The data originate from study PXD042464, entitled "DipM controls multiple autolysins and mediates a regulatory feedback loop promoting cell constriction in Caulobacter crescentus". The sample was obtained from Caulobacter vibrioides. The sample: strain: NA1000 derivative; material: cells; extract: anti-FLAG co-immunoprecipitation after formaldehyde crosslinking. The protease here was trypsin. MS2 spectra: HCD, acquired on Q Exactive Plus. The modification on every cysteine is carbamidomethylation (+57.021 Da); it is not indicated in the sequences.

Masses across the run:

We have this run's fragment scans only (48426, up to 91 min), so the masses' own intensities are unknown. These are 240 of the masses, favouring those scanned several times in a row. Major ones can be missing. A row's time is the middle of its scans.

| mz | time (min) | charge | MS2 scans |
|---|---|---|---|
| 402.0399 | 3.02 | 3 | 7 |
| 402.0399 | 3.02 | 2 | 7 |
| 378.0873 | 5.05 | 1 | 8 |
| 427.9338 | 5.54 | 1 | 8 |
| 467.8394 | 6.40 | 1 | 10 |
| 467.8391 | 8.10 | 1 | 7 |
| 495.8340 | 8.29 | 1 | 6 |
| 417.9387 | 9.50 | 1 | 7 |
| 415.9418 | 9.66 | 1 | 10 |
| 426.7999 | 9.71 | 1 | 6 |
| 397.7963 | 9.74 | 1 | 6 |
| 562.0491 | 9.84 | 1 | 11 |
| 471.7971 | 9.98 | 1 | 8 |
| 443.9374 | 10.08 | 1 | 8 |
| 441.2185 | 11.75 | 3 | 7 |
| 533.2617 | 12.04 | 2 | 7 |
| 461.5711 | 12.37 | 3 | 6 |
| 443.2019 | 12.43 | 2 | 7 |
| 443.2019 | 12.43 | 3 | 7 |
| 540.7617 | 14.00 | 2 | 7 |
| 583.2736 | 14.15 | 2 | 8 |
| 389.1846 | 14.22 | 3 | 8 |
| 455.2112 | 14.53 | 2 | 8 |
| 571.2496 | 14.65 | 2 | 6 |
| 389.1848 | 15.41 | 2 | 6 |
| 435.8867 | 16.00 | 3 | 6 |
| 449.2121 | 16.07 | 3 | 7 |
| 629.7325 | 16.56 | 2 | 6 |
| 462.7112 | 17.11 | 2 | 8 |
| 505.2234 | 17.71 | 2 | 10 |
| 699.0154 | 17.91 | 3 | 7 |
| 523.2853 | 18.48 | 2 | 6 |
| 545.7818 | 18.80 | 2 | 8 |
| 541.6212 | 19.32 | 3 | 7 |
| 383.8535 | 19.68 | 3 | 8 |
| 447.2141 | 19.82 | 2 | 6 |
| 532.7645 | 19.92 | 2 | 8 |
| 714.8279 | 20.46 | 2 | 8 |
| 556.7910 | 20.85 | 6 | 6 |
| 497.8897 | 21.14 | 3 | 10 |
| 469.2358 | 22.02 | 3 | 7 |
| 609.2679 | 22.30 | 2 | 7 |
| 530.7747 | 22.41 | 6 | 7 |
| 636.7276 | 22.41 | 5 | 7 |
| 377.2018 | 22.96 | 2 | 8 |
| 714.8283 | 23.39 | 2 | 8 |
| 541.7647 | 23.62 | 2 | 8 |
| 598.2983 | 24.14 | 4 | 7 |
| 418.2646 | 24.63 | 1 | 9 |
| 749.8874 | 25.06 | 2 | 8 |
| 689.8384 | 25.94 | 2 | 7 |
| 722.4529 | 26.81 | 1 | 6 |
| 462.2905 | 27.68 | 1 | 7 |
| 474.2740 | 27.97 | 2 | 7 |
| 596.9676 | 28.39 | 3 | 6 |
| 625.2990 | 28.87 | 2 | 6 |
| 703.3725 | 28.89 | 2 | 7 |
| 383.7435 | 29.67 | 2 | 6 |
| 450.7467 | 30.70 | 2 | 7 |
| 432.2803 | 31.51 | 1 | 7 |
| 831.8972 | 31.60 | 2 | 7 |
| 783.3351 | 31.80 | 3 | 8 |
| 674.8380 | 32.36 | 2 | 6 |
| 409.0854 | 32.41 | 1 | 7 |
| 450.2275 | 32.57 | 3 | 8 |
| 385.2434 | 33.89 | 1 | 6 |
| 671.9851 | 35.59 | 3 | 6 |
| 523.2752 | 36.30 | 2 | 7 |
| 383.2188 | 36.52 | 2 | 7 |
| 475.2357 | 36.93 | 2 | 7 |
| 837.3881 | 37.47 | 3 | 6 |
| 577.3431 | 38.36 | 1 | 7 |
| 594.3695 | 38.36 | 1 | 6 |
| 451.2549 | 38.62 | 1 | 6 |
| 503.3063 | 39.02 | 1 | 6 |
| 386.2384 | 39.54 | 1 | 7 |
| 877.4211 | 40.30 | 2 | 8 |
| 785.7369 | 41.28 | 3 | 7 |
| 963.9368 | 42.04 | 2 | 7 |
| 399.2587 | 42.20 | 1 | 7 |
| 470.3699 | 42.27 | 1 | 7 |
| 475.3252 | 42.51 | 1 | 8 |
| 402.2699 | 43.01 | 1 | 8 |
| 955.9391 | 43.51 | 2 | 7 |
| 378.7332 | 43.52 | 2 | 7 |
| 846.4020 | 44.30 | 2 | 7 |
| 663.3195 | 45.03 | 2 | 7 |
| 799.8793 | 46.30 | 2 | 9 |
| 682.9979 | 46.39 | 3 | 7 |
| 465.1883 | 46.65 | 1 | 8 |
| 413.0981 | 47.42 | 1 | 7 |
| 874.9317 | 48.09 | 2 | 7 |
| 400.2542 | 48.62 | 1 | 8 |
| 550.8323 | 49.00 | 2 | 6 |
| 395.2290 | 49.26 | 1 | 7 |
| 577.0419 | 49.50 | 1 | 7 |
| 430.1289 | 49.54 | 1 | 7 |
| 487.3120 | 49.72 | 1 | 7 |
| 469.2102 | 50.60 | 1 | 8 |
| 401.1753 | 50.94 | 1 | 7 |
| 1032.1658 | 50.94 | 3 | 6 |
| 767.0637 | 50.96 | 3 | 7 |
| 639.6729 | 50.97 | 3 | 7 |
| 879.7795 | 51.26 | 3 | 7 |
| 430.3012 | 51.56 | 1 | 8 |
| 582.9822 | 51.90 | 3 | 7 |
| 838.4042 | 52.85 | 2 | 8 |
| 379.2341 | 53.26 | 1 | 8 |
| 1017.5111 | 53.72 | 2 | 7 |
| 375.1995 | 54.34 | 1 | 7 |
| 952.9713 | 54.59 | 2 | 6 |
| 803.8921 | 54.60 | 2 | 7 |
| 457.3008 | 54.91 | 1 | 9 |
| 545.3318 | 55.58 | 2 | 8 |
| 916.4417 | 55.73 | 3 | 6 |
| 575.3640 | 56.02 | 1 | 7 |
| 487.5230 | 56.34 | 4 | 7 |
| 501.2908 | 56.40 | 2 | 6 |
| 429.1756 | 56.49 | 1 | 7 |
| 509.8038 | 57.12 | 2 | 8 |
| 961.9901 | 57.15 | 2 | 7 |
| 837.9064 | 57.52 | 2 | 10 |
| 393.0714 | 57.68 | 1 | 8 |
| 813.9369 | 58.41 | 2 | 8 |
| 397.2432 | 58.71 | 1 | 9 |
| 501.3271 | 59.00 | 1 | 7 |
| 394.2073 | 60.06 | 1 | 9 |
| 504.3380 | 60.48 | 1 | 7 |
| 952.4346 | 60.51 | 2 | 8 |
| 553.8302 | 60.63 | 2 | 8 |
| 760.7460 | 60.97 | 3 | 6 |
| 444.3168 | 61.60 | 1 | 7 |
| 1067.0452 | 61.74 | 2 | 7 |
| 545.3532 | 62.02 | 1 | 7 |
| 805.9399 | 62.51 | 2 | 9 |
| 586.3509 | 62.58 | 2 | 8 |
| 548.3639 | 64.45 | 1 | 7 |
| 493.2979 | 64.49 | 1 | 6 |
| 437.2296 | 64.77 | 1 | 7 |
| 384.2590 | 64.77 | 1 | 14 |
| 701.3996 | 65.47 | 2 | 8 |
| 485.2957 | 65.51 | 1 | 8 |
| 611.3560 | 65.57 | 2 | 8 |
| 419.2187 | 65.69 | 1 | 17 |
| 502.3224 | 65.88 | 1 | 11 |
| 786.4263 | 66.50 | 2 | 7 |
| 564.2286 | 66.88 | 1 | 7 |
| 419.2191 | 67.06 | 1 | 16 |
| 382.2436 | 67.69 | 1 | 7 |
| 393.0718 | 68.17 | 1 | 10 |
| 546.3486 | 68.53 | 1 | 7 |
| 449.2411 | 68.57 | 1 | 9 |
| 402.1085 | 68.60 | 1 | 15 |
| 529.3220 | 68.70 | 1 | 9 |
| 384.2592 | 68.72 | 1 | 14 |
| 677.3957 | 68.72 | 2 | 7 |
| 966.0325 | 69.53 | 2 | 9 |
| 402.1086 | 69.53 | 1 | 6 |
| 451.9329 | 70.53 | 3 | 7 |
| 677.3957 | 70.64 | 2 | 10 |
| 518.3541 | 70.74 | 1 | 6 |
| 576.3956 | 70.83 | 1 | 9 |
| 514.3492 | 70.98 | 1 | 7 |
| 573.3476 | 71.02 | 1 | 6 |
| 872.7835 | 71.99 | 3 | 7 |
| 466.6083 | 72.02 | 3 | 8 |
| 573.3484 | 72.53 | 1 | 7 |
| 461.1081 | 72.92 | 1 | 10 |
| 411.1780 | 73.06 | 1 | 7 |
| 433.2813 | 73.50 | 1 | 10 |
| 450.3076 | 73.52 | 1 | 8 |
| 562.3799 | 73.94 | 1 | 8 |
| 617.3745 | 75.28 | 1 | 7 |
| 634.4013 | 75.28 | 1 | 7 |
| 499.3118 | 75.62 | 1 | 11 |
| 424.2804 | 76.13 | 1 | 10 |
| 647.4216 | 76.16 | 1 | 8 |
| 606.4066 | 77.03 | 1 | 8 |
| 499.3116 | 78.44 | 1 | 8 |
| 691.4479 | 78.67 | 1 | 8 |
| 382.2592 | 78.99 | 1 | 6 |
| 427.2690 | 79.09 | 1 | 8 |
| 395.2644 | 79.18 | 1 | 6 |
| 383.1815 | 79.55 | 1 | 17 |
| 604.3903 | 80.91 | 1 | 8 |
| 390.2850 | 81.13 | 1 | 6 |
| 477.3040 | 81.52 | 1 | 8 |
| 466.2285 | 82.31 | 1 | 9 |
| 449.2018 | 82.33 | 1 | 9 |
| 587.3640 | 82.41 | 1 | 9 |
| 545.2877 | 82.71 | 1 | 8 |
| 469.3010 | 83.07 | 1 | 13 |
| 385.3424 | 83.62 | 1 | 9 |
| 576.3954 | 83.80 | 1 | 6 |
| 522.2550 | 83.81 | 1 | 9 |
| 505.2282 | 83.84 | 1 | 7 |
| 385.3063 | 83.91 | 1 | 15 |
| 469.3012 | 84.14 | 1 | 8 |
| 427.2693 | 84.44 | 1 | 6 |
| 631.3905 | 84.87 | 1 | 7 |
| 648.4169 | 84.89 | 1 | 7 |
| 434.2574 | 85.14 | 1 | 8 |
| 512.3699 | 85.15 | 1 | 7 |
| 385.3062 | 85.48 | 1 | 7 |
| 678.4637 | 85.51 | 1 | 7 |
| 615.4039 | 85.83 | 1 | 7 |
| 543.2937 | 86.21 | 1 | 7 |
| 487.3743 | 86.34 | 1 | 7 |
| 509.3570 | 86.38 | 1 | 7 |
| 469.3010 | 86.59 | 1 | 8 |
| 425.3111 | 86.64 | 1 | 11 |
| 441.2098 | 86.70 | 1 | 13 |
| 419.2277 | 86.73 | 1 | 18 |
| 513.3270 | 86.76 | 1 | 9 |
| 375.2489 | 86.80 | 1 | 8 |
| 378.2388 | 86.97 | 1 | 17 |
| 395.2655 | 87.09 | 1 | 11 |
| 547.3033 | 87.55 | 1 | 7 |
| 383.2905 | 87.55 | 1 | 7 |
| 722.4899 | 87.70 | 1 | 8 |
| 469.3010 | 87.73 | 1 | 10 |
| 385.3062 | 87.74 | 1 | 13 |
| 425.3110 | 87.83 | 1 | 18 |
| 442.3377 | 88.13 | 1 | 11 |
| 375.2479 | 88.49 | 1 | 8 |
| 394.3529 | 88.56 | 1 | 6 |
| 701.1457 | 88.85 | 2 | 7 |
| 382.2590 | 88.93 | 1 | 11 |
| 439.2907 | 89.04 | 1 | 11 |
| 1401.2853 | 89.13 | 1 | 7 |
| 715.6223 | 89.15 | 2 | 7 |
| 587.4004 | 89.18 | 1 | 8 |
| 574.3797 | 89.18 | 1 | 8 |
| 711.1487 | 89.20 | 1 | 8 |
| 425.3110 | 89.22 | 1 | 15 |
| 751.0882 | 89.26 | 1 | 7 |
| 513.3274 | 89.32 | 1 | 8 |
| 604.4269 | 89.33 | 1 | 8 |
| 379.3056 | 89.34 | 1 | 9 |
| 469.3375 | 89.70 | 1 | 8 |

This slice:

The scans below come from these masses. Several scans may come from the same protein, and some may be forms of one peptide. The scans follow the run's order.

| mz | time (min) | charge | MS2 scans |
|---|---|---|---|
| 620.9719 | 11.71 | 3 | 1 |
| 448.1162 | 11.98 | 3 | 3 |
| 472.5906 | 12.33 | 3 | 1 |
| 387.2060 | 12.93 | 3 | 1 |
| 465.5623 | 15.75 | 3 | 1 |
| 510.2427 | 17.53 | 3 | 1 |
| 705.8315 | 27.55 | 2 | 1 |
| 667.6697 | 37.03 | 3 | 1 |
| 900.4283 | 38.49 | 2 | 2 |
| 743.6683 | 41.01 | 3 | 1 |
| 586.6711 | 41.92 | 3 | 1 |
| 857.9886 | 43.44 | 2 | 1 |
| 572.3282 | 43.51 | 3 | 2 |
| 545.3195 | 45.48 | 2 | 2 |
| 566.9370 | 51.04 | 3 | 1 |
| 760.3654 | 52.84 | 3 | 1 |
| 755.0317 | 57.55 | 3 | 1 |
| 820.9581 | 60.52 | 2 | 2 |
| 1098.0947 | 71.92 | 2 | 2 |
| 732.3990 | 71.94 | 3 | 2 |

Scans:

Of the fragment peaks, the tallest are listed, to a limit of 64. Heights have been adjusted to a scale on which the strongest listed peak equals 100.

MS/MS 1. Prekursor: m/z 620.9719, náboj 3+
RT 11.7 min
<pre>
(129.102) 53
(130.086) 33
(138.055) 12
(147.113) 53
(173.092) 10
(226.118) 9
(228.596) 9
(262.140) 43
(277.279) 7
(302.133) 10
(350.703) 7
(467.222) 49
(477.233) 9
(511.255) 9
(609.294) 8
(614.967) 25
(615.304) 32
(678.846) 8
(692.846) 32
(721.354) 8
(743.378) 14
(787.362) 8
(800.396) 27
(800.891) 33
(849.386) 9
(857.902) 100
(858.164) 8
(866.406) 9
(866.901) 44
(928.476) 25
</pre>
Fragment assignments: y1 +K 147.113 | y2 +D 262.140 | y4 +TN 477.233 | y8++ 467.222 | y13+++ 511.255 | b5 615.304 | b8 +IAE 928.476 | b12++ 692.846 | b13++ +T 743.378 | b14++ +N 800.396 | b15++ +D 857.902 | y1-H2O 129.102 | y1-NH3 130.086 | b15-NH3++ 849.386 | precursor-H2O+++ 614.967 | b14++ M+1 800.891
Best candidate: LTDREIAEGRNETNDK
ID confidence: probable, 90%
Protein: Amidophosphoribosyltransferase (purF, A0A0H3C8U0)

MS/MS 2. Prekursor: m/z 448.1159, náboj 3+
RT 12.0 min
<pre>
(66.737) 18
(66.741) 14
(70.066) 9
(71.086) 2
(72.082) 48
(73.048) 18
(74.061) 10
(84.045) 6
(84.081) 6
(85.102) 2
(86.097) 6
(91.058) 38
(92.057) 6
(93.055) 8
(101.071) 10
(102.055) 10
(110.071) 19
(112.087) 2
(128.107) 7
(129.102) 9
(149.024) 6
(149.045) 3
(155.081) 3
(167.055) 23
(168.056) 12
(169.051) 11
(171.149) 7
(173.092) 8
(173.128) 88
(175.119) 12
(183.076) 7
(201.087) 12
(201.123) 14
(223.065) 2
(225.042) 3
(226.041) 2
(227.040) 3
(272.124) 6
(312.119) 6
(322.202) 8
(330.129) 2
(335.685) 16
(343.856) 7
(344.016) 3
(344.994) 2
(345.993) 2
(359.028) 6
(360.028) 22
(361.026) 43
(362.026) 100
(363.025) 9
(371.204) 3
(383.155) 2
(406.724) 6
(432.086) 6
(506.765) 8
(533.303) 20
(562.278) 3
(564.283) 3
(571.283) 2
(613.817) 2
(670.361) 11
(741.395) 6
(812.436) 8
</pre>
Fragment assignments: none
Best candidate: no peptide assigned

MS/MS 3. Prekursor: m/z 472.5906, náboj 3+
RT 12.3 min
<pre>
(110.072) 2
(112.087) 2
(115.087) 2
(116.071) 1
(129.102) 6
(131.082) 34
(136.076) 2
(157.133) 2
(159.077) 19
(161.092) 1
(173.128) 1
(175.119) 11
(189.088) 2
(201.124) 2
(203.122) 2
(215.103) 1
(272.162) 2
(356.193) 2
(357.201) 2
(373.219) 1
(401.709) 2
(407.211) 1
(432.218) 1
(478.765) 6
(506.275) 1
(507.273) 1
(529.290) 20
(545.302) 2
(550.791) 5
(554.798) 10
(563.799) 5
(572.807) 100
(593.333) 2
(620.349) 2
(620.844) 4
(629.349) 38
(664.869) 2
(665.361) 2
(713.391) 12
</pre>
Fragment assignments: y1 +R 175.119 | y3 +PT 373.219 | y5 +TA 545.302 | y7 +PA 713.391 | y7++ 357.201 | y9++ +SR 478.765 | y10++ +T 529.290 | y11++ +S 572.807 | y12++ +I 629.349 | y13++ +A 664.869 | b2 +SA 159.077 | b3 +I 272.162 | y3-NH3 356.193 | y11-H2O++ 563.799 | y12-H2O++ 620.349 | a2 131.082 | int. ST-CO 161.092 | int. IS-CO 173.128 | int. ST 189.088 | int. IS 201.124 | int. STSR 432.218 | immonium R-NH3 112.087
Best candidate: SAISTSRPATAPTR
ID confidence: confident, 99%
Protein: Methyl-accepting chemotaxis protein (CCNA_02364, A0A0H3CBW6)

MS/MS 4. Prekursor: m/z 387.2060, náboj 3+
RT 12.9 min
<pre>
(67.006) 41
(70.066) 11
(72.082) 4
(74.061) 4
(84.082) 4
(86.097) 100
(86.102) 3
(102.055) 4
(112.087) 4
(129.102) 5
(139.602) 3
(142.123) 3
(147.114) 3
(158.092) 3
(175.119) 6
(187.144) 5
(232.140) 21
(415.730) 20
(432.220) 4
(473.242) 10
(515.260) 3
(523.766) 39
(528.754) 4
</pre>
Fragment assignments: y1 +R 175.119 | y2 +G 232.140 | y4 +AE 432.220 | y7++ +REI 415.730 | y8++ +D 473.242 | y9++ +T 523.766 | y1-NH3 158.092 | a2 187.144 | immonium T 74.061 | immonium L/I 86.097 | immonium E 102.055 | immonium R-NH3 112.087
Best candidate: LTDREIAEGR
ID confidence: confident, 99%
Protein: Amidophosphoribosyltransferase (purF, A0A0H3C8U0)

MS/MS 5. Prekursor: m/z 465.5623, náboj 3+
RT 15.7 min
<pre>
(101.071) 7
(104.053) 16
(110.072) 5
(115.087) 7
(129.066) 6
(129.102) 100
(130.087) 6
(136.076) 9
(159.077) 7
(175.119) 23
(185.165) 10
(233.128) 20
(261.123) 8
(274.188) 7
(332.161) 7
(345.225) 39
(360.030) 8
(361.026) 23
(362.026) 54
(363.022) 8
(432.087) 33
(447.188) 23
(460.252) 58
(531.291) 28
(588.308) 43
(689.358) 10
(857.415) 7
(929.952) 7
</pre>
Fragment assignments: y1 +R 175.119 | y2 +V 274.188 | y3 +A 345.225 | y4 +D 460.252 | y5 +A 531.291 | y6 +G 588.308 | y7 +T 689.358 | y9-H2O 857.415 | int. GA-CO 101.071 | int. GA 129.066 | int. TG 159.077 | int. PY-CO 233.128 | int. PY 261.123 | int. PYA 332.161 | int. PYAD 447.188 | immonium M 104.053 | immonium Y 136.076
Best candidate: MKPYADTGADAVR
ID confidence: confident, 98%
Protein: Methyl-accepting chemotaxis protein (CCNA_02364, A0A0H3CBW6)

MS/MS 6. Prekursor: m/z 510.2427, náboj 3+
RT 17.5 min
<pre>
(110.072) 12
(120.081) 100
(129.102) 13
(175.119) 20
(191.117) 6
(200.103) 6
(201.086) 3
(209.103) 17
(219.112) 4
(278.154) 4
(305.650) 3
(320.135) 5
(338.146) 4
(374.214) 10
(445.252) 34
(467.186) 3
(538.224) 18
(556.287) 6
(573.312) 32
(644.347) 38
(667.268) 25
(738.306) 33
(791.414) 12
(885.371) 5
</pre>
Fragment assignments: y1 +R 175.119 | y3 +QA 374.214 | y4 +A 445.252 | y5 +Q 573.312 | y6 +A 644.347 | y7 +F 791.414 | b2 +HA 209.103 | b3 +E 338.146 | b4 +E 467.186 | b5 +A 538.224 | b6 +E 667.268 | b7 +A 738.306 | b8 +F 885.371 | y5-NH3 556.287 | b3-H2O 320.135 | int. AF-CO 191.117 | int. AQ 200.103 | int. AE 201.086 | int. AF 219.112 | immonium H 110.072 | immonium F 120.081
Best candidate: HAEEAEAFAQAQAR
ID confidence: confident, 99%
Protein: Methyl-accepting chemotaxis protein (CCNA_02364, A0A0H3CBW6)

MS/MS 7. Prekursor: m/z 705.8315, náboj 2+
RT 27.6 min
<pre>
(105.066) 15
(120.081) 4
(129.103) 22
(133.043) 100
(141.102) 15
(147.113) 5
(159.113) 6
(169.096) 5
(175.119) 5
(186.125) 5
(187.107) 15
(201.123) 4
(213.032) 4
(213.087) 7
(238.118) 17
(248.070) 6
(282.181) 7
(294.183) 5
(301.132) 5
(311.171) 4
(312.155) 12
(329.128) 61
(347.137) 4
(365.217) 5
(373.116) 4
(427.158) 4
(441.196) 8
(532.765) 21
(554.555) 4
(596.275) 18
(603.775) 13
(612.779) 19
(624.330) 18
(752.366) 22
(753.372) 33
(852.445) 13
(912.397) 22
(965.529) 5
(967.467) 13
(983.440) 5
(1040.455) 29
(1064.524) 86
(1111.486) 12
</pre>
Fragment assignments: y1 +K 147.113 | y2 +F 294.183 | y3 +A 365.217 | y6 +STA 624.330 | y7 +E 753.372 | y8 +V 852.445 | y9 +D 967.467 | y10 +P 1064.524 | y10++ 532.765 | y11++ +C 612.779 | b2 +VS 187.107 | b3 +C 347.137 | y1-H2O 129.103 | y11-H2O++ 603.775 | b2-H2O 169.096 | b3-H2O 329.128 | a2 159.113 | int. PD 213.087 | int. SC 248.070 | int. PDV 312.155 | int. CPD 373.116 | int. PDVE 441.196 | immonium F 120.081 | immonium C(cam) 133.043
Best candidate: VSCPDVESTAAFK
ID confidence: confident, 99%
Protein: 4-hydroxy-3-methylbut-2-en-1-yl diphosphate synthase (flavodoxin) (ispG, Q9A9W0)

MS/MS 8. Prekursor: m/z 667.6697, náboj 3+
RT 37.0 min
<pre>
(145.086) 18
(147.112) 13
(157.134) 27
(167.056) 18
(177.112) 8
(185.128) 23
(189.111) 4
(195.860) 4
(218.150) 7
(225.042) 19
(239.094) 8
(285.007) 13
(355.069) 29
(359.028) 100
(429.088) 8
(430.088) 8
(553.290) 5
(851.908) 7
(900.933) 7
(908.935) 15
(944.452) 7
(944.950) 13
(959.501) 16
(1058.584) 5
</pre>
Fragment assignments: y1 +K 147.112 | y2 +A 218.150 | y8 959.501 | y9 +V 1058.584 | y15++ 851.908 | y16++ +N 908.935 | y17++ +A 944.452 | b2 +IA 185.128 | a2 157.134 | y17++ M+1 944.950
Best candidate: IANGSFESHVELEQELAK
ID confidence: probable, 90%
Protein: Serine palmitoyltransferase (spt, A0A0H3C7E9)

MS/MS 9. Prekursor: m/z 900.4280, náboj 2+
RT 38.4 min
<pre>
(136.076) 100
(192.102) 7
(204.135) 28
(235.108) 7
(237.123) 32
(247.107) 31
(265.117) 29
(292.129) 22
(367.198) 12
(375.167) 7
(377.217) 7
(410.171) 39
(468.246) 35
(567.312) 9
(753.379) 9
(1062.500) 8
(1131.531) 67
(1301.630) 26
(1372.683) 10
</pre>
Fragment assignments: none
Best candidate: no confident match

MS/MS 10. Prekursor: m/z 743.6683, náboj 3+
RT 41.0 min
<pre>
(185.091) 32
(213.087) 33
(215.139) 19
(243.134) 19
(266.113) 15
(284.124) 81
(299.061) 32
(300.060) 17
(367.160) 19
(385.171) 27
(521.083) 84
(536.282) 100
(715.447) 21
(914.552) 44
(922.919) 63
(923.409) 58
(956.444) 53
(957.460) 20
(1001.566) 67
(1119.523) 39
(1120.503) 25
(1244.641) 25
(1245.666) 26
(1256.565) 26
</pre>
Fragment assignments: y4 536.282 | y8 956.444 | y10 +HY 1256.565 | y15++ 922.919 | b2 +DP 213.087 | b3 +A 284.124 | b4 +T 385.171 | b3-H2O 266.113 | b4-H2O 367.160 | a2 185.091
Best candidate: DPATPQFTDHYFTGDYPTR
ID confidence: probable, 90%
Protein: Amidophosphoribosyltransferase (purF, A0A0H3C8U0)

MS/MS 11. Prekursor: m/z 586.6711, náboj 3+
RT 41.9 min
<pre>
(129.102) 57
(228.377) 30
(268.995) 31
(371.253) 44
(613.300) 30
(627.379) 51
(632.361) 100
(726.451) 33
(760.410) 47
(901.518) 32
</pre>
Fragment assignments: y6 632.361 | b7 627.379 | b8 +V 726.451 | y1-H2O 129.102
Best candidate: AKAGSLVVVDSVALTEAK
ID confidence: possible, 60%
Protein: Large ribosomal subunit protein uL4 (rplD, B8H4D5), if the peptide is right

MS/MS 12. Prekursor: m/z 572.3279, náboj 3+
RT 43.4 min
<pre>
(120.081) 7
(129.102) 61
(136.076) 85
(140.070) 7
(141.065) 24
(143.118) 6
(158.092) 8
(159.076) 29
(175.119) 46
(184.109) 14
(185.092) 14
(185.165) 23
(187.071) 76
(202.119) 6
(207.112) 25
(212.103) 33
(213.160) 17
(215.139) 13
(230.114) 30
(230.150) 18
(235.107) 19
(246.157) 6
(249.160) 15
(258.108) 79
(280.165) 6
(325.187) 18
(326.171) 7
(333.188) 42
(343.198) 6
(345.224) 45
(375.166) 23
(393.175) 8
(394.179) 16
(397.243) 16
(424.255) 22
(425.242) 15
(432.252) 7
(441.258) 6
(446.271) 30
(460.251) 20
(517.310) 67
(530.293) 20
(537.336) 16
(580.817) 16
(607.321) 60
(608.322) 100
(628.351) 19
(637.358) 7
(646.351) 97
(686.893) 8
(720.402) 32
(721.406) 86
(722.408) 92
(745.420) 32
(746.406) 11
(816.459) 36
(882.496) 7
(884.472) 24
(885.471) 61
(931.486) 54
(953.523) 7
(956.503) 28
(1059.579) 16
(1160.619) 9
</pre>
Fragment assignments: y1 +R 175.119 | y2 +A 246.157 | y3 +S 333.188 | y4 +I 446.271 | y5 +A 517.310 | y6 +E 646.351 | y7 +V 745.420 | y8 +A 816.459 | y9 +D 931.486 | y10 +K 1059.579 | y10++ 530.293 | y11 +T 1160.619 | y11++ 580.817 | y12++ +L 637.358 | y13++ +V 686.893 | b2 +QT 230.114 | b3 +L 343.198 | y1-NH3 158.092 | b2-H2O 212.103 | b3-H2O 325.187 | b3-NH3 326.171 | b4-H2O 424.255 | b4-NH3 425.242 | b5-H2O 537.336 | b8-NH3 882.496 | b8-H2O++ 441.258 | b9-NH3 953.523 | a2 202.119
Best candidate: QTLVLTKDAVEAISAR
ID confidence: confident, 99%
Protein: Large ribosomal subunit protein uL4 (rplD, B8H4D5)
Probably mixed in: ADAYIFDAVR (2+, m/z 570.79): b2 187.071 | b3 258.108 | y3 345.224 | y4 460.251 | y5 607.321 | y6 720.402

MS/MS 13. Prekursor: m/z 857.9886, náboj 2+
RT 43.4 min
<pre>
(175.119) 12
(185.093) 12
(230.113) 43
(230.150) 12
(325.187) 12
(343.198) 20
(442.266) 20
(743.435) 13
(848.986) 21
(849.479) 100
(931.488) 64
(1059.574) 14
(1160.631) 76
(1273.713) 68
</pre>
Same neutral mass as scan 12, in a different charge state and at about the same time. The peaks in common include that scan's b2, b3, y1, y9, y10 and y11.
Fragment assignments: y1 +R 175.119 | y9 931.488 | y10 +K 1059.574 | y11 +T 1160.631 | y12 +L 1273.713 | y14++ +LV 743.435 | b2 +QT 230.113 | b3 +L 343.198 | b4 +V 442.266 | b3-H2O 325.187 | precursor-H2O++ 848.986 | precursor-NH3++ 849.479 | int. TK 230.150
Best candidate: QTLVLTKDAVEAISAR
ID confidence: probable, 90%
Protein: Large ribosomal subunit protein uL4 (rplD, B8H4D5)

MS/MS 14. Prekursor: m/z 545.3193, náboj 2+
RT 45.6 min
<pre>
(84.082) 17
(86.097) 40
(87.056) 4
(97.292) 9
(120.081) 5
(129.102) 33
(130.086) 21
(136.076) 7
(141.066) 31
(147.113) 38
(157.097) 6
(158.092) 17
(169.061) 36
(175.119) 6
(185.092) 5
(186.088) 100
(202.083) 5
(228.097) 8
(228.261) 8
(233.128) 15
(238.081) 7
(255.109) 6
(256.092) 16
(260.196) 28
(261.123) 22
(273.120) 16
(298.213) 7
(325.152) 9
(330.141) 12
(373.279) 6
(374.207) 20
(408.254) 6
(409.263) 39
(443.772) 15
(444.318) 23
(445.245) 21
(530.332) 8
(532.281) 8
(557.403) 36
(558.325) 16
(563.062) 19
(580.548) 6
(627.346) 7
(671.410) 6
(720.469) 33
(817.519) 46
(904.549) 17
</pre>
Fragment assignments: y1 +K 147.113 | y2 +L 260.196 | y3 +L 373.279 | y4 +A 444.318 | y5 +I 557.403 | y6 +Y 720.469 | y7 +P 817.519 | y7++ 409.263 | y8 +S 904.549 | b2 +AN 186.088 | b3 +S 273.120 | y1-H2O 129.102 | y1-NH3 130.086 | y8-H2O++ 443.772 | b2-NH3 169.061 | b3-H2O 255.109 | b3-NH3 256.092 | a2 158.092 | int. SP-CO 157.097 | int. SP 185.092 | int. NS 202.083 | int. PY-CO 233.128 | int. PY 261.123 | int. IAL 298.213 | int. PYI 374.207 | int. PYIA 445.245 | int. PYIAL 558.325 | int. PYIALL 671.410 | immonium K-NH3 84.082 | immonium L/I 86.097 | immonium N 87.056 | immonium Y 136.076
Best candidate: ANSPYIALLK
ID confidence: confident, 99%
Protein: DUF2272 domain-containing protein (CCNA_02831, A0A0H3CA37)

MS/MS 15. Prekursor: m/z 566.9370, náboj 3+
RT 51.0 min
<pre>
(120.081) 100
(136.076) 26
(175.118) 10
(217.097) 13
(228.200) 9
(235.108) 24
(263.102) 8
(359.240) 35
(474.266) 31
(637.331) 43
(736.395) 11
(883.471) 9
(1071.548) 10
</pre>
Fragment assignments: y1 +R 175.118 | y3 +AI 359.240 | y4 +D 474.266 | y5 +Y 637.331 | y6 +V 736.395 | y7 +F 883.471 | y9 +ST 1071.548 | b2 +FD 263.102 | a2 235.108 | immonium F 120.081 | immonium Y 136.076
Best candidate: FDPMHSTFVYDAIR
ID confidence: confident, 99%
Protein: DUF2272 domain-containing protein (CCNA_02831, A0A0H3CA37)

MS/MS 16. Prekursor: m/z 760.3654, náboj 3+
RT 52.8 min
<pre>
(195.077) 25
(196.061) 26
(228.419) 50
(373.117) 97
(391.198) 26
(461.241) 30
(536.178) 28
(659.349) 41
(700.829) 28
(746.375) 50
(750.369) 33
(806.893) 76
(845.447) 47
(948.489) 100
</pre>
Fragment assignments: y5 461.241 | y10 948.489 | y14++ 700.829 | y15++ +V 750.369 | y16++ +L 806.893 | b4-H2O 373.117 | b5-H2O 536.178 | int. GGYL 391.198
Best candidate: EM[Oxidation]GGYLLVDEAHSMGVLGATGR
ID confidence: possible, 60%
Protein: Serine palmitoyltransferase (spt, A0A0H3C7E9), if the peptide is right

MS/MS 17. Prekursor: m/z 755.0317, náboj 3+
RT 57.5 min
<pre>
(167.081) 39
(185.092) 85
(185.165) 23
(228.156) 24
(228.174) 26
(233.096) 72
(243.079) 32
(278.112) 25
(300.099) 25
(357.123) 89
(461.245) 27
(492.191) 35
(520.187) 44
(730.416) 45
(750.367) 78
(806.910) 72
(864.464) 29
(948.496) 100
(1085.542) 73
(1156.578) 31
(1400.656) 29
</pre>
Fragment assignments: y5 461.245 | y8 +GVL 730.416 | y10 +SM 948.496 | y11 +H 1085.542 | y12 +A 1156.578 | y14 +DE 1400.656 | y15++ +V 750.367 | y16++ +L 806.910 | b2-H2O 243.079 | b3-H2O 300.099 | b4-H2O 357.123 | b5-H2O 520.187 | a2 233.096 | int. GGY 278.112
Best candidate: EMGGYLLVDEAHSMGVLGATGR
ID confidence: probable, 90%
Protein: Serine palmitoyltransferase (spt, A0A0H3C7E9)

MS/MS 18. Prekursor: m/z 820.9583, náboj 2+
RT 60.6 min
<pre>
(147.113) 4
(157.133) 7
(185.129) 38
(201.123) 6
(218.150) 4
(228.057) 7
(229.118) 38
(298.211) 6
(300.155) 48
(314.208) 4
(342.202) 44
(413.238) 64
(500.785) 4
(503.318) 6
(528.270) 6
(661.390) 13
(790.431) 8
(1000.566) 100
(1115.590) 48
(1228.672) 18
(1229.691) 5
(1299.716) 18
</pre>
Fragment assignments: y1 +K 147.113 | y2 +A 218.150 | y5 +TLA 503.318 | y7 +GT 661.390 | y8 +E 790.431 | y10 +PL 1000.566 | y10++ 500.785 | y11 +D 1115.590 | y12 +L 1228.672 | y13 +A 1299.716 | b2 +ID 229.118 | b3 +I 342.202 | b4 +A 413.238 | a2 201.123 | a3 314.208 | int. IA-CO 157.133 | int. IA 185.129 | int. IAL 298.211 | int. DIA 300.155
Best candidate: IDIALDPLEGTTLAAK
ID confidence: confident, 99%
Protein: Fructose-1,6-bisphosphatase (glpX, A0A0H3C840)

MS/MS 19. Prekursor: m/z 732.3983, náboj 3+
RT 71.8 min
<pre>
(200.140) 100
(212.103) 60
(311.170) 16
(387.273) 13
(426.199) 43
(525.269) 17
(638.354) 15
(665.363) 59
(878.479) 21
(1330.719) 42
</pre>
Fragment assignments: y3 +VLR 387.273 | y5 +YD 665.363 | y7 +NV 878.479 | y12 1330.719 | a2 200.140 | int. PN 212.103 | int. PNV 311.170 | int. PNVD 426.199 | int. PNVDV 525.269 | int. PNVDVL 638.354
Best candidate: NIPNVDVLPNAGLNVYDVLR
ID confidence: possible, 60%
Protein: Large ribosomal subunit protein uL4 (rplD, B8H4D5), if the peptide is right

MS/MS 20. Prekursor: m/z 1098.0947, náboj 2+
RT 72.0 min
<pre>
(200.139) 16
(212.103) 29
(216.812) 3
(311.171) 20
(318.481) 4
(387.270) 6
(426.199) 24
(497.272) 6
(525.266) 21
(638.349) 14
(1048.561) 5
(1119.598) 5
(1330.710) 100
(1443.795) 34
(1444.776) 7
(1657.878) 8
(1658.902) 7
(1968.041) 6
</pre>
Fragment assignments: y3 +VLR 387.270 | y9 1048.561 | y10 +A 1119.598 | y12 +PN 1330.710 | y13 +L 1443.795 | y15 +DV 1657.878 | y18 +PNV 1968.041 | a2 200.139 | int. PN 212.103 | int. PNV 311.171 | int. PNVDV 525.266 | int. PNVDVL 638.349
Best candidate: NIPNVDVLPNAGLNVYDVLR
ID confidence: probable, 90%
Protein: Large ribosomal subunit protein uL4 (rplD, B8H4D5)

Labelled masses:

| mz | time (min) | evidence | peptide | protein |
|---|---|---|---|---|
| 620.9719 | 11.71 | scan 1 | LTDREIAEGRNETNDK | purF |
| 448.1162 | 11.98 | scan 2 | unlabelled | - |
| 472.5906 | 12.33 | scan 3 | SAISTSRPATAPTR | Methyl-accepting chemotaxis protein (A0A0H3CBW6) |
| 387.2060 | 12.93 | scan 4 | LTDREIAEGR | purF |
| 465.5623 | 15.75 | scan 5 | MKPYADTGADAVR | Methyl-accepting chemotaxis protein (A0A0H3CBW6) |
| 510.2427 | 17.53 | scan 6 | HAEEAEAFAQAQAR | Methyl-accepting chemotaxis protein (A0A0H3CBW6) |
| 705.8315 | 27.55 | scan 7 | VSCPDVESTAAFK | ispG |
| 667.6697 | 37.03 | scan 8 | IANGSFESHVELEQELAK | spt |
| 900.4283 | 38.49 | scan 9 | unlabelled | - |
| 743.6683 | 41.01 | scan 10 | DPATPQFTDHYFTGDYPTR | purF |
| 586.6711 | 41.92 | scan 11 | AKAGSLVVVDSVALTEAK (uncertain) | rplD, if the peptide is right |
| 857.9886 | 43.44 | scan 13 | QTLVLTKDAVEAISAR | rplD |
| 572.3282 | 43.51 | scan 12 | QTLVLTKDAVEAISAR | rplD |
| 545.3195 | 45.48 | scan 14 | ANSPYIALLK | DUF2272 domain-containing protein (A0A0H3CA37) |
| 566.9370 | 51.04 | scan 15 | FDPMHSTFVYDAIR | DUF2272 domain-containing protein (A0A0H3CA37) |
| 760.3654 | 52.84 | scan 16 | EM[Oxidation]GGYLLVDEAHSMGVLGATGR (uncertain) | spt, if the peptide is right |
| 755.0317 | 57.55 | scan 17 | EMGGYLLVDEAHSMGVLGATGR | spt |
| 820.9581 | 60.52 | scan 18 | IDIALDPLEGTTLAAK | glpX |
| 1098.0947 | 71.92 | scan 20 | NIPNVDVLPNAGLNVYDVLR | rplD |
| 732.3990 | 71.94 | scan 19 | NIPNVDVLPNAGLNVYDVLR (uncertain) | rplD, if the peptide is right |

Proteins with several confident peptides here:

- Scans 1, 4 and 10: 3 peptides of Amidophosphoribosyltransferase (purF, A0A0H3C8U0). These scans cover residues 458-492 of its 500 residues.
- Scans 3, 5 and 6: 3 peptides of Methyl-accepting chemotaxis protein (CCNA_02364, A0A0H3CBW6). These scans cover residues 251-263, 415-428 and 740-753 of its 781 residues.
- Scans 8 and 17: 2 peptides of Serine palmitoyltransferase (spt, A0A0H3C7E9). These scans cover residues 82-99 and 202-223 of its 404 residues. Scan 16 may belong here too.
- Scans 12, 13 and 20: 2 peptides of Large ribosomal subunit protein uL4 (rplD, B8H4D5). These scans cover residues 169-188 and 190-205 of its 212 residues. Scans 11 and 19 may belong here too.
- Scans 14 and 15: 2 peptides of DUF2272 domain-containing protein (CCNA_02831, A0A0H3CA37). These scans cover residues 72-85 and 173-182 of its 185 residues.